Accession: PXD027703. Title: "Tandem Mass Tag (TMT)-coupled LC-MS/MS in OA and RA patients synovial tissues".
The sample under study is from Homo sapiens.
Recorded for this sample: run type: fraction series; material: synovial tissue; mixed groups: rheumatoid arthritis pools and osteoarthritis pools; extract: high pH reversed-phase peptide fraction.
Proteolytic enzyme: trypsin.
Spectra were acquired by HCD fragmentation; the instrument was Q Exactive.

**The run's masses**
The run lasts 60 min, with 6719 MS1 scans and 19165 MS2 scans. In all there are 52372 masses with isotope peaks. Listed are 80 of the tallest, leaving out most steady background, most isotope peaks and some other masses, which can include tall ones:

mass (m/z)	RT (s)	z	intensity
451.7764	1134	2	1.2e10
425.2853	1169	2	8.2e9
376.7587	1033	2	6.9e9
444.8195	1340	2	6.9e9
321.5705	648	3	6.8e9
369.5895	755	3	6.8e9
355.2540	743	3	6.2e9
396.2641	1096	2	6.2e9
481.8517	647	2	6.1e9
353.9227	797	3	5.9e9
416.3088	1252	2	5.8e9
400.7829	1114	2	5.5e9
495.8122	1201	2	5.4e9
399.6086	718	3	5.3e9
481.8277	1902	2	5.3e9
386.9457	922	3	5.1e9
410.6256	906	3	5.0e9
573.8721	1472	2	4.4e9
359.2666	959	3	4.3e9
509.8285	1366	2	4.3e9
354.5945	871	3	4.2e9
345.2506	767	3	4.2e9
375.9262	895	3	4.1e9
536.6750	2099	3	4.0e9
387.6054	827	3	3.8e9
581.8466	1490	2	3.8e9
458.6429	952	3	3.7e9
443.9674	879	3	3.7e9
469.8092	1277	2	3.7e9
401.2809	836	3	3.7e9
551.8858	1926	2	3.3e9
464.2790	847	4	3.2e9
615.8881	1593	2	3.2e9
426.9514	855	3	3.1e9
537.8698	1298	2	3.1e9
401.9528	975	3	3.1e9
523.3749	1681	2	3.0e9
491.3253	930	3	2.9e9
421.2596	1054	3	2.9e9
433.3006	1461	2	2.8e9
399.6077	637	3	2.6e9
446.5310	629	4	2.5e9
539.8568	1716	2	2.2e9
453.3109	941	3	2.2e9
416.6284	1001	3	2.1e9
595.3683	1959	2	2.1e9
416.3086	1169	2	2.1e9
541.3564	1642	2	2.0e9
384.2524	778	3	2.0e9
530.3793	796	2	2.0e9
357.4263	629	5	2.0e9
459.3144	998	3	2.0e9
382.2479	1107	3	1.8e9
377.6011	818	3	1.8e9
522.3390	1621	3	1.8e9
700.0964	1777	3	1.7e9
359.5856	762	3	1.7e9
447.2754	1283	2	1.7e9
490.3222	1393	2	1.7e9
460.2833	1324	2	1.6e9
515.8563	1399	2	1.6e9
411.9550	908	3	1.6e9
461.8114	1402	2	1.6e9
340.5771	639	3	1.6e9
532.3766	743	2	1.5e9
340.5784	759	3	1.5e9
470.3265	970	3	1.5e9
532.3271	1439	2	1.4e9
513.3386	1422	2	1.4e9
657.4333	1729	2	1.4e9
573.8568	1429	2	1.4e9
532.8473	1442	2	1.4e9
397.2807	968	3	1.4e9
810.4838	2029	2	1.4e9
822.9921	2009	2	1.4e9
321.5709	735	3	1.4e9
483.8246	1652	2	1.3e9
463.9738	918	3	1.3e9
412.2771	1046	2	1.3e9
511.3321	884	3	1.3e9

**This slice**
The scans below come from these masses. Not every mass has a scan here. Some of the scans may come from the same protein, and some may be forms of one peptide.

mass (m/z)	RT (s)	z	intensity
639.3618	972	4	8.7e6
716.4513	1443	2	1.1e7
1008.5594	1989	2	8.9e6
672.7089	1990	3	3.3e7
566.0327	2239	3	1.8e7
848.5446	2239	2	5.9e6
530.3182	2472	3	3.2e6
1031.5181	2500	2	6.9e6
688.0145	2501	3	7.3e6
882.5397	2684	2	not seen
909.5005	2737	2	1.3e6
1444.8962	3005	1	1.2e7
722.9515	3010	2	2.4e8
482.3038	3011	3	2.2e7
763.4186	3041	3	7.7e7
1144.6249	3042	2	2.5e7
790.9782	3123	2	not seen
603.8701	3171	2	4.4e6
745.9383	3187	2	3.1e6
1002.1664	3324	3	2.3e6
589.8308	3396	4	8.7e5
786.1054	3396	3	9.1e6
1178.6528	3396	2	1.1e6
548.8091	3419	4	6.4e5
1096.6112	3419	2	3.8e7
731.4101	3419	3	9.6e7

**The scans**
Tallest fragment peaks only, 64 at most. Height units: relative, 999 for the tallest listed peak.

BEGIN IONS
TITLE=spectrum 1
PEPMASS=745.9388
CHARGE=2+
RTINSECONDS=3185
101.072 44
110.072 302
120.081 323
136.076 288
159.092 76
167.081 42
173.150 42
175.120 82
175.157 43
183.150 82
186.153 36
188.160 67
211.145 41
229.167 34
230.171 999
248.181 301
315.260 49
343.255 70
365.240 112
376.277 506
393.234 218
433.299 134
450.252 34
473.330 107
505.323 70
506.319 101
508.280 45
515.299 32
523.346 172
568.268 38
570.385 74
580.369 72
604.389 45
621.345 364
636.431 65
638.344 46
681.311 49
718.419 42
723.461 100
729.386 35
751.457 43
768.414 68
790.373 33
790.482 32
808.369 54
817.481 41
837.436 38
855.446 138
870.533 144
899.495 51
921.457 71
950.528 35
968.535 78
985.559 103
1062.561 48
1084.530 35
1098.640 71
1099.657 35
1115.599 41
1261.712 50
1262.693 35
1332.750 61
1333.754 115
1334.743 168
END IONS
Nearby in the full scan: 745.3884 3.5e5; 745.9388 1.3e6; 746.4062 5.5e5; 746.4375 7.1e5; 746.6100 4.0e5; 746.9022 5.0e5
Peak labels:
120.081  imm. F
136.076  imm. Y
230.171  cleaved tag
365.240  a1
376.277  y1
393.234  b1
506.319  b2
523.346  y2
621.345  b3
636.431  y3
723.461  y4
768.414  b4
837.436  b5-H2O
855.446  b5
870.533  y5
950.528  b6-H2O
968.535  b6
985.559  y6
1098.640  y7
1115.599  b7
Best match: (tmt)-YLDFSLFK(tmt)
Est. probability: 99%
From: Monocarboxylate transporter 2 (SLC16A7, O60669)

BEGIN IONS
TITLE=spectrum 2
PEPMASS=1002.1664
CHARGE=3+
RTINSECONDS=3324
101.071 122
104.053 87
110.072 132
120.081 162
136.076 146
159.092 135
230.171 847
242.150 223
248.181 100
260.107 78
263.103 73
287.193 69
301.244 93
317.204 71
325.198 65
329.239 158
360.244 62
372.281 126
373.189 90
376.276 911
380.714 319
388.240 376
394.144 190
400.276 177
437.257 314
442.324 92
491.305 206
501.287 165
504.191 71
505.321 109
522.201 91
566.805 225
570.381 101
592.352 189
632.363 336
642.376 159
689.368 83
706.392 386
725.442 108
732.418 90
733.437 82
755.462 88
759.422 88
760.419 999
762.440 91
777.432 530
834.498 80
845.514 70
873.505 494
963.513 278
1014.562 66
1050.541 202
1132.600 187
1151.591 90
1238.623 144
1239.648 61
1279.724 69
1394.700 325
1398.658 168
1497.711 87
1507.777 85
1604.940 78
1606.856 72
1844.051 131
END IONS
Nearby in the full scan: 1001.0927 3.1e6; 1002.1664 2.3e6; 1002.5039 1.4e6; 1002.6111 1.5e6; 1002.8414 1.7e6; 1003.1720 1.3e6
Peak labels:
101.071  imm. Q
104.053  imm. M
120.081  imm. F
159.092  imm. W
230.171  cleaved tag
242.150  int. QL
260.107  int. QM
263.103  int. FD
317.204  b1
360.244  a2
373.189  int. PFQ
376.276  y1
388.240  b2
394.144  int. MFD
491.305  y2
522.201  int. QMFD
592.352  y3
632.363  b4
689.368  y4-NH3
706.392  y4
759.422  y5-H2O
760.419  b5
777.432  y5
845.514  a6
873.505  b6
963.513  y6
1050.541  y7
1132.600  b8
1151.591  y8
1238.623  y9
1394.700  b10
1398.658  y10
1497.711  y11
1507.777  b11
1606.856  b12
Best match: (tmt)-SAPFQLQMFDIVC(cam)STSWANTDK(tmt)
Est. probability: 99%
From: Collagen alpha-1(XIV) chain (COL14A1, Q05707)

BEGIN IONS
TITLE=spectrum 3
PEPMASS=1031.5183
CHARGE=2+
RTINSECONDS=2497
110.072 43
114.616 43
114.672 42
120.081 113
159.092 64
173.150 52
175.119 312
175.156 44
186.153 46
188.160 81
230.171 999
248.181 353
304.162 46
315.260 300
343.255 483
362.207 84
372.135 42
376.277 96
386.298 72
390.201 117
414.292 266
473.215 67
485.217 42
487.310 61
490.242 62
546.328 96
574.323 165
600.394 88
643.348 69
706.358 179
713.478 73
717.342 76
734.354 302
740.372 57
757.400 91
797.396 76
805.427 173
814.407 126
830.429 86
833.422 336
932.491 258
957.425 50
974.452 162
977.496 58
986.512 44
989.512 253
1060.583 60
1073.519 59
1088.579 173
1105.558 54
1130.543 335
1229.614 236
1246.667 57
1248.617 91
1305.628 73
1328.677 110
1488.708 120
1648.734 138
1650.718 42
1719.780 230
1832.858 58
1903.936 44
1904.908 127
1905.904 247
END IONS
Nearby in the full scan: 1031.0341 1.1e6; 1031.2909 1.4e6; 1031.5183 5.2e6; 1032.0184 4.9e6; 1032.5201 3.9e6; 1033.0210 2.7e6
Peak labels:
159.092  imm. W
175.119  y1
230.171  cleaved tag
304.162  y2
315.260  a1
343.255  b1
372.135  int. C(cam)GPG
386.298  a2
414.292  b2
473.215  y3-NH3
490.242  y3
546.328  a3
574.323  b3
706.358  a4
734.354  b4
740.372  y6-NH3
757.400  y6
797.396  y7-NH3
805.427  a5
833.422  b5
932.491  b6
957.425  y8-NH3
974.452  y8
989.512  b7
1060.583  a8
1073.519  y9
1088.579  b8
1130.543  y10
1229.614  y11
1248.617  b9
1305.628  b10
1328.677  y12
1488.708  y13
1648.734  y14
1719.780  y15
Best match: (tmt)-LAC(cam)C(cam)VVGVC(cam)GPGLWER
Est. probability: 99%
From: Extracellular superoxide dismutase [Cu-Zn] (SOD3, P08294)

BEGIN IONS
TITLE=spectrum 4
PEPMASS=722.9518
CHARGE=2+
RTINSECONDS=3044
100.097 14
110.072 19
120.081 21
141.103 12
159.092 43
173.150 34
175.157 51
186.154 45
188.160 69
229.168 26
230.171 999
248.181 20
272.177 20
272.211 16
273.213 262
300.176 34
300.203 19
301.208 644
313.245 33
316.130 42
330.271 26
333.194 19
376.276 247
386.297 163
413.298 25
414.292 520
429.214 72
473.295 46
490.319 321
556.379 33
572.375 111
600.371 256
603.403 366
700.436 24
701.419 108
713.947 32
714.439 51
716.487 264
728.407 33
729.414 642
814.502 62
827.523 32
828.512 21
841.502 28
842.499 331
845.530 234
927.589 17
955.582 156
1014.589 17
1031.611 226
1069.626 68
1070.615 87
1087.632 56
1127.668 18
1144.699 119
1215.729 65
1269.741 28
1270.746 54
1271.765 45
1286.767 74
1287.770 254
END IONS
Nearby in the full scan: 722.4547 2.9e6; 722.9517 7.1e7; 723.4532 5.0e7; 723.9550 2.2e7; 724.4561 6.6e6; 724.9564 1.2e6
Peak labels:
159.092  imm. W
230.171  cleaved tag
273.213  a1
301.208  b1
316.130  int. WE
376.276  y1
386.297  a2
414.292  b2
429.214  int. LWE
473.295  y2-NH3
490.319  y2
572.375  a3
600.371  b3
603.403  y3
701.419  a4
713.947  precursor-H2O^2
714.439  precursor-NH3^2
716.487  y4
729.414  b4
814.502  a5
827.523  y5-H2O
828.512  y5-NH3
842.499  b5
845.530  y5
927.589  a6
955.582  b6
1014.589  y6-NH3
1031.611  y6
1069.626  b7
1127.668  y7-NH3
1144.699  y7
Best match: (tmt)-ALWEILNK(tmt)
Est. probability: 99%
From: Collagen alpha-1(XIV) chain (COL14A1, Q05707)

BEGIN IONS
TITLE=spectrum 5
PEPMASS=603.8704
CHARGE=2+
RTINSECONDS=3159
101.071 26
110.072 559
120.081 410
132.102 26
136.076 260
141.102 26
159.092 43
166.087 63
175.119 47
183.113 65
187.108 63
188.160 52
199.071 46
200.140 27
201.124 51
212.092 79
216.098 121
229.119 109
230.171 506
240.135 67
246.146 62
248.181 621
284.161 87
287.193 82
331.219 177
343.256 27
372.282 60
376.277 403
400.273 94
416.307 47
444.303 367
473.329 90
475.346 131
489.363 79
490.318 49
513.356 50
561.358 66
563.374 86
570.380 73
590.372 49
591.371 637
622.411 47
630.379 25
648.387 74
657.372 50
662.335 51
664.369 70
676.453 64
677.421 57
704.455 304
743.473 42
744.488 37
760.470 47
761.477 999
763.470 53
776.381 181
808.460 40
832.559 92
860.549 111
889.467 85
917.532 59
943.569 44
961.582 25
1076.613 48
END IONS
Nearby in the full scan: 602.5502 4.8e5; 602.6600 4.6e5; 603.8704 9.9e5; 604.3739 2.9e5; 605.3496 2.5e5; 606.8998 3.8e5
Peak labels:
120.081  imm. F
132.102  y1
183.113  int. VT-H2O
201.124  int. VT
216.098  int. TN
229.119  y2-NH3
230.171  cleaved tag
246.146  y2
331.219  b1
416.307  a2
444.303  b2
563.374  a3
591.371  b3
704.455  b4
743.473  b5-H2O
761.477  b5
860.549  b6
Best match: (tmt)-TLFLGVTNL
Est. probability: 99%
From: Collagen alpha-1(XIV) chain (COL14A1, Q05707)

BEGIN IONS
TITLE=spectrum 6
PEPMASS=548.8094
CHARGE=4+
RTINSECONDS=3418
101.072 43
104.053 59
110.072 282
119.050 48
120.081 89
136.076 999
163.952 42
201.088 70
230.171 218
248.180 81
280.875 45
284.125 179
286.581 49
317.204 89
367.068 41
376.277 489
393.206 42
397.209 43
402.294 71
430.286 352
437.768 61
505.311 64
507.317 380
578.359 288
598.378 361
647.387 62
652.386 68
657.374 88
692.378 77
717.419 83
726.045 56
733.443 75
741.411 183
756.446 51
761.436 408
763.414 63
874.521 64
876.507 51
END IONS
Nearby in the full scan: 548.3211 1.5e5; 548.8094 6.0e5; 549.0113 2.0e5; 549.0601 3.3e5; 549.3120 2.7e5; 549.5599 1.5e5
Peak labels:
104.053  imm. M
136.076  imm. Y
201.088  int. AE
230.171  cleaved tag
317.204  b1
376.277  y1
402.294  a2
430.286  b2
507.317  y2
578.359  y3
598.378  b4
733.443  a5
741.411  y4
761.436  b5
874.521  b6
Best match: (tmt)-SIPAYLAETLYYAMK(tmt)
Est. probability: 99%
From: Annexin A5 (ANXA5, P08758)

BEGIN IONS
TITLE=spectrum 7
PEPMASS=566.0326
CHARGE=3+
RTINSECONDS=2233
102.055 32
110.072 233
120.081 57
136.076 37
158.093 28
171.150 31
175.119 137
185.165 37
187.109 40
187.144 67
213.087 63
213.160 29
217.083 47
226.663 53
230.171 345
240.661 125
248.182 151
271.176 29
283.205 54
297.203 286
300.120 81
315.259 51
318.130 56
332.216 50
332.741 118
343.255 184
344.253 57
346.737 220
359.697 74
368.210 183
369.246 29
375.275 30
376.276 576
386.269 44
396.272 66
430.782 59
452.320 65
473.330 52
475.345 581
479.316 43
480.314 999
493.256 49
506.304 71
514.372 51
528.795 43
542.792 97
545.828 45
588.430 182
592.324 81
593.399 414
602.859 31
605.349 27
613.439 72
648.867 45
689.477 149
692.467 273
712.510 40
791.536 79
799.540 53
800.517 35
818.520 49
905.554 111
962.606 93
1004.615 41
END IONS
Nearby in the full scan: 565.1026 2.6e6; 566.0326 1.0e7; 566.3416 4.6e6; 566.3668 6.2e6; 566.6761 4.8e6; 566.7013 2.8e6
Peak labels:
102.055  imm. E
110.072  imm. H
185.165  int. IV-CO
187.109  int. VS
213.160  int. IV
217.083  int. SE
230.171  cleaved tag
240.661  b2^2
297.203  b3^2
300.120  int. SET-H2O
315.259  a1
318.130  int. SET
343.255  b1
346.737  b4^2
376.276  y1
396.272  b5^2
430.782  b6-H2O^2
452.320  a2
475.345  y2
480.314  b2
545.828  b8-H2O^2
588.430  y3
593.399  b3
689.477  y4
692.467  b4
791.536  b5
800.517  y5-H2O
818.520  y5
905.554  y6
1004.615  y7
Best match: (tmt)-LHIVVSETLVK(tmt)
Est. probability: 99%
From: Collagen alpha-1(XIV) chain (COL14A1, Q05707)
Likely interfering peptide: (tmt)-RHPDYSVVLLLR (3+), giving y1 175.119, y4 514.372, y5 613.439, y6 712.510, y7 799.540, y8 962.606

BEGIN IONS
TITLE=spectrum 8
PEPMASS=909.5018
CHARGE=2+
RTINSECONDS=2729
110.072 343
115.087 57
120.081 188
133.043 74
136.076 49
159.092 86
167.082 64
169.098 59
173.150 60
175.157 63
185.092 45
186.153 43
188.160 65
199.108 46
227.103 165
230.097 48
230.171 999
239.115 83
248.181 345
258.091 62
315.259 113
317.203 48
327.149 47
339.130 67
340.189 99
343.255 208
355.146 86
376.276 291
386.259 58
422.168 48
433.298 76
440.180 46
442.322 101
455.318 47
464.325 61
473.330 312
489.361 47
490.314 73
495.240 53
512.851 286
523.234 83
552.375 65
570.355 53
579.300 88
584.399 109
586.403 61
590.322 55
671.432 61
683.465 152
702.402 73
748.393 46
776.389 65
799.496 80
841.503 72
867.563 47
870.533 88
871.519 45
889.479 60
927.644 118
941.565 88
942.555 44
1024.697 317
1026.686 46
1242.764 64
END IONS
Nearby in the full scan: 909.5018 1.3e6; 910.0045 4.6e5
Peak labels:
159.092  imm. W
230.171  cleaved tag
317.203  b1
376.276  y1
433.298  y2
490.314  y3
590.322  b3
702.402  y5
776.389  b4
889.479  b5
Best match: (tmt)-SSWWIINPDGGK(tmt)
Est. probability: 90%
From: Forkhead box protein O3 (FOXO3, O43524)

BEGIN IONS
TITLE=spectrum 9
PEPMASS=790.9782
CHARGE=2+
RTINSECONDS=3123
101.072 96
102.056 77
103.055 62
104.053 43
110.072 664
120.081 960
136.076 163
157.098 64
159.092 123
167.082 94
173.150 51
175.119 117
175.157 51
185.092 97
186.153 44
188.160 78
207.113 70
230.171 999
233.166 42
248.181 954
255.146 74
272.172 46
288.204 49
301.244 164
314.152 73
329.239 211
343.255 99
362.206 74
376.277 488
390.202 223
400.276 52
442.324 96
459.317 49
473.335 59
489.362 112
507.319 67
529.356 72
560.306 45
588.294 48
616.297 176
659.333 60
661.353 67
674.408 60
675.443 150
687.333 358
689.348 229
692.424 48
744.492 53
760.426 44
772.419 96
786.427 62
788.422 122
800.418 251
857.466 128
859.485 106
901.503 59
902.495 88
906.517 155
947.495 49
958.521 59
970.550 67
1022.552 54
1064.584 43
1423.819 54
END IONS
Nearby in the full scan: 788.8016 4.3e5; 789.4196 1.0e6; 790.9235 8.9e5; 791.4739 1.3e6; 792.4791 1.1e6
Peak labels:
136.076  imm. Y
159.092  imm. W
230.171  cleaved tag
301.244  a1
329.239  b1
376.277  y1
442.324  b2
489.362  y2
529.356  b3
674.408  b4-H2O
675.443  y3
692.424  b4
906.517  b6
Best match: (tmt)-VLSYVDWIK(tmt)
Est. probability: 99%
From: Complement C1r subcomponent-like protein (C1RL, Q9NZP8)

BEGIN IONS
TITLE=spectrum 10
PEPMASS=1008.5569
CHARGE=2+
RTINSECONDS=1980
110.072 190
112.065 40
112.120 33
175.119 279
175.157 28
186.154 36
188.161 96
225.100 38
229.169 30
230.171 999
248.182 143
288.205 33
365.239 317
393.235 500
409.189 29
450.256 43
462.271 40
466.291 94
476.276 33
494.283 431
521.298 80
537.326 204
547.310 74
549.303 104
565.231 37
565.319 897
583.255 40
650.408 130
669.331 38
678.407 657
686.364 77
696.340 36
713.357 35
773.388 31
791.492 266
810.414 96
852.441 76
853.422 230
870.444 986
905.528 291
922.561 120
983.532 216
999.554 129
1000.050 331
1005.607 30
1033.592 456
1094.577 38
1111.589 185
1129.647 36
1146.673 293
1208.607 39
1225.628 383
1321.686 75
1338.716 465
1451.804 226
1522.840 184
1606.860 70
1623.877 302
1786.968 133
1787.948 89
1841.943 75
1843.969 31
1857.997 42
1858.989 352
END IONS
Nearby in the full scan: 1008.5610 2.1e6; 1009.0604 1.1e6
Peak labels:
110.072  imm. H
175.119  y1
225.100  int. SH
230.171  cleaved tag
288.205  y2
365.239  a1
393.235  b1
462.271  y4
466.291  a2
476.276  b2-H2O
494.283  b2
537.326  a3
547.310  b3-H2O
549.303  y5
565.319  b3
650.408  a4
669.331  y6-NH3
678.407  b4
686.364  y6
773.388  y7
791.492  b5
852.441  y8-H2O
853.422  y8-NH3
870.444  y8
905.528  b6
983.532  y9
999.554  precursor-H2O^2
1000.050  precursor-NH3^2
1033.592  b7
1094.577  y10-NH3
1111.589  y10
1129.647  b8-NH3
1146.673  b8
1208.607  y11-NH3
1225.628  y11
1321.686  y12-NH3
1338.716  y12
1451.804  y13
1522.840  y14
1606.860  y15-NH3
1623.877  y15
Best match: (tmt)-YTAILNQIPSHSSSIR
Est. probability: 99%
From: Collagen alpha-1(XIV) chain (COL14A1, Q05707)

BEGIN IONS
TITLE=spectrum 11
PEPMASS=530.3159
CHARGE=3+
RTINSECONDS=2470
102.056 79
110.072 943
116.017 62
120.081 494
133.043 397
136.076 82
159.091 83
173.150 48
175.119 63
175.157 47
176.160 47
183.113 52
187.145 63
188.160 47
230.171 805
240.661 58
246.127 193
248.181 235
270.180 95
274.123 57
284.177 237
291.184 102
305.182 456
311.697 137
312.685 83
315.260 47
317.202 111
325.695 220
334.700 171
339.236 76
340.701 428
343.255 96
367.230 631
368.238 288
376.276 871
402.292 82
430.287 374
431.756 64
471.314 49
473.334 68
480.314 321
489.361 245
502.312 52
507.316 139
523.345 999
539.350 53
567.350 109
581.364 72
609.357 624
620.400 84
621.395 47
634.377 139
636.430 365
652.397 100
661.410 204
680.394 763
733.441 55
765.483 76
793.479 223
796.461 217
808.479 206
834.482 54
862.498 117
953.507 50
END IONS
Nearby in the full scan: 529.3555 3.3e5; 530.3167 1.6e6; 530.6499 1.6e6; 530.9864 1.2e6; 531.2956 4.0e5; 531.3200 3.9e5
Peak labels:
102.056  imm. E
110.072  imm. H
120.081  imm. F
133.043  imm. C(cam)
230.171  cleaved tag
240.661  b2^2
246.127  int. LC(cam)-CO
274.123  int. LC(cam)
305.182  b3^2
339.236  a1
340.701  b4^2
367.230  b1
376.276  y1
480.314  b2
523.345  y2
581.364  a3
609.357  b3
636.430  y3
652.397  a4
680.394  b4
765.483  a5
793.479  b5
796.461  y4
953.507  b6
Best match: (tmt)-HLEALC(cam)LFK(tmt)
Est. probability: 99%
From: Nuclear pore complex protein Nup98-Nup96 (NUP98, P52948)

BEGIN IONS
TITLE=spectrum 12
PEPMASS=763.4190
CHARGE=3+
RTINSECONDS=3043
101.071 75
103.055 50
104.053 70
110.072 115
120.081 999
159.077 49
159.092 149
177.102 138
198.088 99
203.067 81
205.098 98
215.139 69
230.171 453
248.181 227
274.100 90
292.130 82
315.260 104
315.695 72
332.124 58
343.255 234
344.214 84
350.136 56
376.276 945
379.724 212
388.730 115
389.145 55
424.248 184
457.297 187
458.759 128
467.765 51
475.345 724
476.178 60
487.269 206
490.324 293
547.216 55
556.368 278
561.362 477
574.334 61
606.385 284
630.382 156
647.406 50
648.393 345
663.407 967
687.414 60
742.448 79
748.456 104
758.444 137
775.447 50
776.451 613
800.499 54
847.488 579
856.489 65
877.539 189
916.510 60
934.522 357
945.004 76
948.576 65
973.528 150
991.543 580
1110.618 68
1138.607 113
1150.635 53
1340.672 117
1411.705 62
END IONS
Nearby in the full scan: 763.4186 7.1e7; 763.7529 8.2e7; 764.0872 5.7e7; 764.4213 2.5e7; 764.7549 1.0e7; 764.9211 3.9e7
Peak labels:
101.071  imm. Q
104.053  imm. M
120.081  imm. F
159.077  int. AS
177.102  int. GF-CO
203.067  int. SD
205.098  int. GF
215.139  int. LT
230.171  cleaved tag
292.130  int. SGF
315.260  a1
332.124  int. FSD-H2O
343.255  b1
350.136  int. FSD
376.276  y1
475.345  y2
490.324  b2
561.362  b3
606.385  y3
630.382  b4-H2O
648.393  b4
663.407  y4
748.456  a5
758.444  b5-H2O
776.451  b5
847.488  b6
877.539  y6
916.510  b7-H2O
934.522  b7
948.576  y7
973.528  b8-H2O
991.543  b8
1110.618  a9
1138.607  b9
1150.635  y9
1340.672  b11
1411.705  b12
Best match: (tmt)-IFASQASGFSDALTGMVK(tmt)
Est. probability: 99%
From: Collagen alpha-1(XIV) chain (COL14A1, Q05707)

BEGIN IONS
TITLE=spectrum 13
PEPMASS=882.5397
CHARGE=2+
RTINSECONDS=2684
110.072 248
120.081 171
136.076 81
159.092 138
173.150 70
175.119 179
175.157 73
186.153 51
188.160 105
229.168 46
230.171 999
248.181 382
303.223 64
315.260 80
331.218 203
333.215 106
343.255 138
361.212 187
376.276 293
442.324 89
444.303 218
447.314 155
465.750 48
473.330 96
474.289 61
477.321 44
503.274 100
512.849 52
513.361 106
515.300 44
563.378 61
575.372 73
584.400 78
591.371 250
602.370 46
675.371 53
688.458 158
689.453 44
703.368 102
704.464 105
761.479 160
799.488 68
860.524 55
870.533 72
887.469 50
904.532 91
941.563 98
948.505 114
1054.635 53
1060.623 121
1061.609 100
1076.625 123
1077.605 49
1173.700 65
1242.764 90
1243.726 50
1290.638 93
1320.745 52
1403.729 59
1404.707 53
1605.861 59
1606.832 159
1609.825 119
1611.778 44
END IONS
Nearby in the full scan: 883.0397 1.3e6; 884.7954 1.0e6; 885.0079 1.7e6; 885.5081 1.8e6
Against scan 5, the neutral mass is about 557.34 Da heavier. Shared peaks include that scan's b1, b2, b3 and b5.
Peak labels:
120.081  imm. F
230.171  cleaved tag
303.223  a1
331.218  b1
376.276  y1
444.303  b2
447.314  y2
563.378  a3
575.372  y3
591.371  b3
688.458  y4
761.479  b5
904.532  y6
1060.623  y8
1076.625  b8
1173.700  y9
Best match: (tmt)-TLFLGVTN(deam)LQAK(tmt)
Est. probability: 98%
From: Collagen alpha-1(XIV) chain (COL14A1, Q05707)

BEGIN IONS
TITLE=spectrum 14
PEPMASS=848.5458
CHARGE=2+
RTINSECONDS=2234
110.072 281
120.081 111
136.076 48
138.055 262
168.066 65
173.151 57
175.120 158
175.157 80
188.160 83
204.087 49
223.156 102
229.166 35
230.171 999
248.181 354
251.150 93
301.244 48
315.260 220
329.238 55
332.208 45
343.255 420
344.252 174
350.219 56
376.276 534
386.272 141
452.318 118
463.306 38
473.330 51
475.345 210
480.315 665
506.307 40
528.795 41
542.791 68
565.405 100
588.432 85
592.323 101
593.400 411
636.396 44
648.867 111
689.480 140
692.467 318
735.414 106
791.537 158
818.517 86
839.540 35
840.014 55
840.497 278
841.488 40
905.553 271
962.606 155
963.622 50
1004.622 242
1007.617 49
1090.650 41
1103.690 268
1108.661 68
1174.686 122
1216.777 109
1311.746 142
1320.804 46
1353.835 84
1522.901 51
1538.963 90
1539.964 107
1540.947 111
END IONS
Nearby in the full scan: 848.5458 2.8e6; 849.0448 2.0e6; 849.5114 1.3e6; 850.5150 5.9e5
The same neutral mass as scan 7, at another charge and at about the same time. Shared peaks include that scan's b5, y1, y2, y3, y4, y5, y6 and y7.
Peak labels:
110.072  imm. H
223.156  int. HI-CO
230.171  cleaved tag
251.150  int. HI
315.260  a1
343.255  b1
350.219  int. HIV
376.276  y1
452.318  a2
475.345  y2
480.315  b2
565.405  a3
588.432  y3
593.400  b3
689.480  y4
692.467  b4
791.537  b5
818.517  y5
839.540  precursor-H2O^2
905.553  y6
1004.622  y7
1007.617  b7
1090.650  b8-H2O
1103.690  y8
1108.661  b8
1216.777  y9
1320.804  b10
1353.835  y10
Best match: (tmt)-LHIVVSETLVK(tmt)
Est. probability: 99%
From: Collagen alpha-1(XIV) chain (COL14A1, Q05707)

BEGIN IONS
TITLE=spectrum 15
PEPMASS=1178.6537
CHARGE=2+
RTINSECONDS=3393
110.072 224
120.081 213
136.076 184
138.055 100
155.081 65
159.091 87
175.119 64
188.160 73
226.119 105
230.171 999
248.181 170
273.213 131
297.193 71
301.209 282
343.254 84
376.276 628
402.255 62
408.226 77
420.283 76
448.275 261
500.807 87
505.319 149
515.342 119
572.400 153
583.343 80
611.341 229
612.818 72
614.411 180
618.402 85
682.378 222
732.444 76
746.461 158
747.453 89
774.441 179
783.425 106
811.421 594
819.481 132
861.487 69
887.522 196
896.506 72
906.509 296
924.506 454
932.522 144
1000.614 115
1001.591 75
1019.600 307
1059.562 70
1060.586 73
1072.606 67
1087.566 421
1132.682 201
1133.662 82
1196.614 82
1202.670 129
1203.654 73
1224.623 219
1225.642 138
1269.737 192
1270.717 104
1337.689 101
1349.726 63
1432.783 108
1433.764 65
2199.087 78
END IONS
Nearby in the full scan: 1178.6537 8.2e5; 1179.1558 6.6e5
Peak labels:
110.072  imm. H
120.081  imm. F
136.076  imm. Y
230.171  cleaved tag
273.213  a1
301.209  b1
376.276  y1
420.283  a2
448.275  b2
505.319  y2
583.343  a3
611.341  b3
612.818  b8^2
618.402  y3
682.378  b4
732.444  y4
783.425  a5
811.421  b5
819.481  y5
896.506  a6
906.509  y6
924.506  b6
1001.591  y7-H2O
1019.600  y7
1087.566  b7
1132.682  y8
1224.623  b8
1269.737  y9
1432.783  y10
Best match: (tmt)-AFYAELYHIISSNLEK(tmt)
Est. probability: 99%
From: Proteasome activator complex subunit 2 (PSME2, Q9UL46)

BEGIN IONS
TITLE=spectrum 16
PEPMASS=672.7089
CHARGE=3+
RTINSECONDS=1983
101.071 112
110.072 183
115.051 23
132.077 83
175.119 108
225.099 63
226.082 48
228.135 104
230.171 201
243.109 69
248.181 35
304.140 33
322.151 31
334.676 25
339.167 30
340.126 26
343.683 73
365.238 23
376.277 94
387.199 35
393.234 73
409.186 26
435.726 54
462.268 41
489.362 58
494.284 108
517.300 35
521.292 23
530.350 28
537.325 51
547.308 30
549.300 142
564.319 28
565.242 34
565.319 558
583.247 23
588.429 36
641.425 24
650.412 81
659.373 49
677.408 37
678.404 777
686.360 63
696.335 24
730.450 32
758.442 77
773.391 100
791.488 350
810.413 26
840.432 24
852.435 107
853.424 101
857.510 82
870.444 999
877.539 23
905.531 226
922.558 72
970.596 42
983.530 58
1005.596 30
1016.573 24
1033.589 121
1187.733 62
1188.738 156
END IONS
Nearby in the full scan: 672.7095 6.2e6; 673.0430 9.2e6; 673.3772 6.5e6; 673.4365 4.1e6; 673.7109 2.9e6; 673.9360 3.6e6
The same neutral mass as scan 10, at another charge and at about the same time. Shared peaks include scan 10's b7, y1, y4, y5, y6, y7, y8 and y9.
Peak labels:
101.071  imm. Q
110.072  imm. H
175.119  y1
225.099  int. SH
228.135  int. LN
230.171  cleaved tag
243.109  int. NQ
304.140  int. PSH-H2O
322.151  int. PSH
334.676  y6-H2O^2
343.683  y6^2
365.238  a1
387.199  y7^2
393.234  b1
409.186  int. PSHS
435.726  y8^2
462.268  y4
494.284  b2
537.325  a3
547.308  b3-H2O
549.300  y5
565.319  b3
583.247  int. PSHSSS
650.412  a4
678.404  b4
686.360  y6
773.391  y7
791.488  b5
852.435  y8-H2O
853.424  y8-NH3
870.444  y8
877.539  a6
905.531  b6
983.530  y9
1005.596  a7
1033.589  b7
Best match: (tmt)-YTAILNQIPSHSSSIR
Est. probability: 99%
From: Collagen alpha-1(XIV) chain (COL14A1, Q05707)

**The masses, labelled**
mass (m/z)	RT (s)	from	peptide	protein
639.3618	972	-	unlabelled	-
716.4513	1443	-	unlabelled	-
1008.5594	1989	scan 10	(tmt)-YTAILNQIPSHSSSIR	COL14A1
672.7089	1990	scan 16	(tmt)-YTAILNQIPSHSSSIR	COL14A1
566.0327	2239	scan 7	(tmt)-LHIVVSETLVK(tmt)	COL14A1
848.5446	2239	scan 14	(tmt)-LHIVVSETLVK(tmt)	COL14A1
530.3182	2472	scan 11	(tmt)-HLEALC(cam)LFK(tmt)	NUP98
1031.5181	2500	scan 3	(tmt)-LAC(cam)C(cam)VVGVC(cam)GPGLWER	SOD3
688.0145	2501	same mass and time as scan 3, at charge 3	(tmt)-LAC(cam)C(cam)VVGVC(cam)GPGLWER	SOD3
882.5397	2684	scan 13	(tmt)-TLFLGVTN(deam)LQAK(tmt)	COL14A1
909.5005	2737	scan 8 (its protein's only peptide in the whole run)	(tmt)-SSWWIINPDGGK(tmt)	FOXO3 (rests on one peptide)
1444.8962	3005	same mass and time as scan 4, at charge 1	(tmt)-ALWEILNK(tmt)	COL14A1
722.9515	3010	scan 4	(tmt)-ALWEILNK(tmt)	COL14A1
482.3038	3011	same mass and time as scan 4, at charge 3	(tmt)-ALWEILNK(tmt)	COL14A1
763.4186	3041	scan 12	(tmt)-IFASQASGFSDALTGMVK(tmt)	COL14A1
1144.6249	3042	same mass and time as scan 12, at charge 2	(tmt)-IFASQASGFSDALTGMVK(tmt)	COL14A1
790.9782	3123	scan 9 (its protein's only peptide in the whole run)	(tmt)-VLSYVDWIK(tmt)	C1RL (rests on one peptide)
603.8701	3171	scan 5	(tmt)-TLFLGVTNL	COL14A1
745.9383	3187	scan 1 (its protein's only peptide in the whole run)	(tmt)-YLDFSLFK(tmt)	SLC16A7 (rests on one peptide)
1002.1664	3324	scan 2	(tmt)-SAPFQLQMFDIVC(cam)STSWANTDK(tmt)	COL14A1
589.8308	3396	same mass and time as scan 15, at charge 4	(tmt)-AFYAELYHIISSNLEK(tmt)	PSME2
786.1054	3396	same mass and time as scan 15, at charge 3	(tmt)-AFYAELYHIISSNLEK(tmt)	PSME2
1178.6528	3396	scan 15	(tmt)-AFYAELYHIISSNLEK(tmt)	PSME2
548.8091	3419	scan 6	(tmt)-SIPAYLAETLYYAMK(tmt)	ANXA5
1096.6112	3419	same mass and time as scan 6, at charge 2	(tmt)-SIPAYLAETLYYAMK(tmt)	ANXA5
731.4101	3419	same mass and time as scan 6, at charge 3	(tmt)-SIPAYLAETLYYAMK(tmt)	ANXA5

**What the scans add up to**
- Scans 2, 4, 5, 7, 10, 12, 13, 14 and 16: 7 peptides of Collagen alpha-1(XIV) chain (COL14A1, Q05707). These scans cover residues 899-928, 1304-1311, 1360-1370, 1410-1431 and 1635-1650 of its 1796 residues.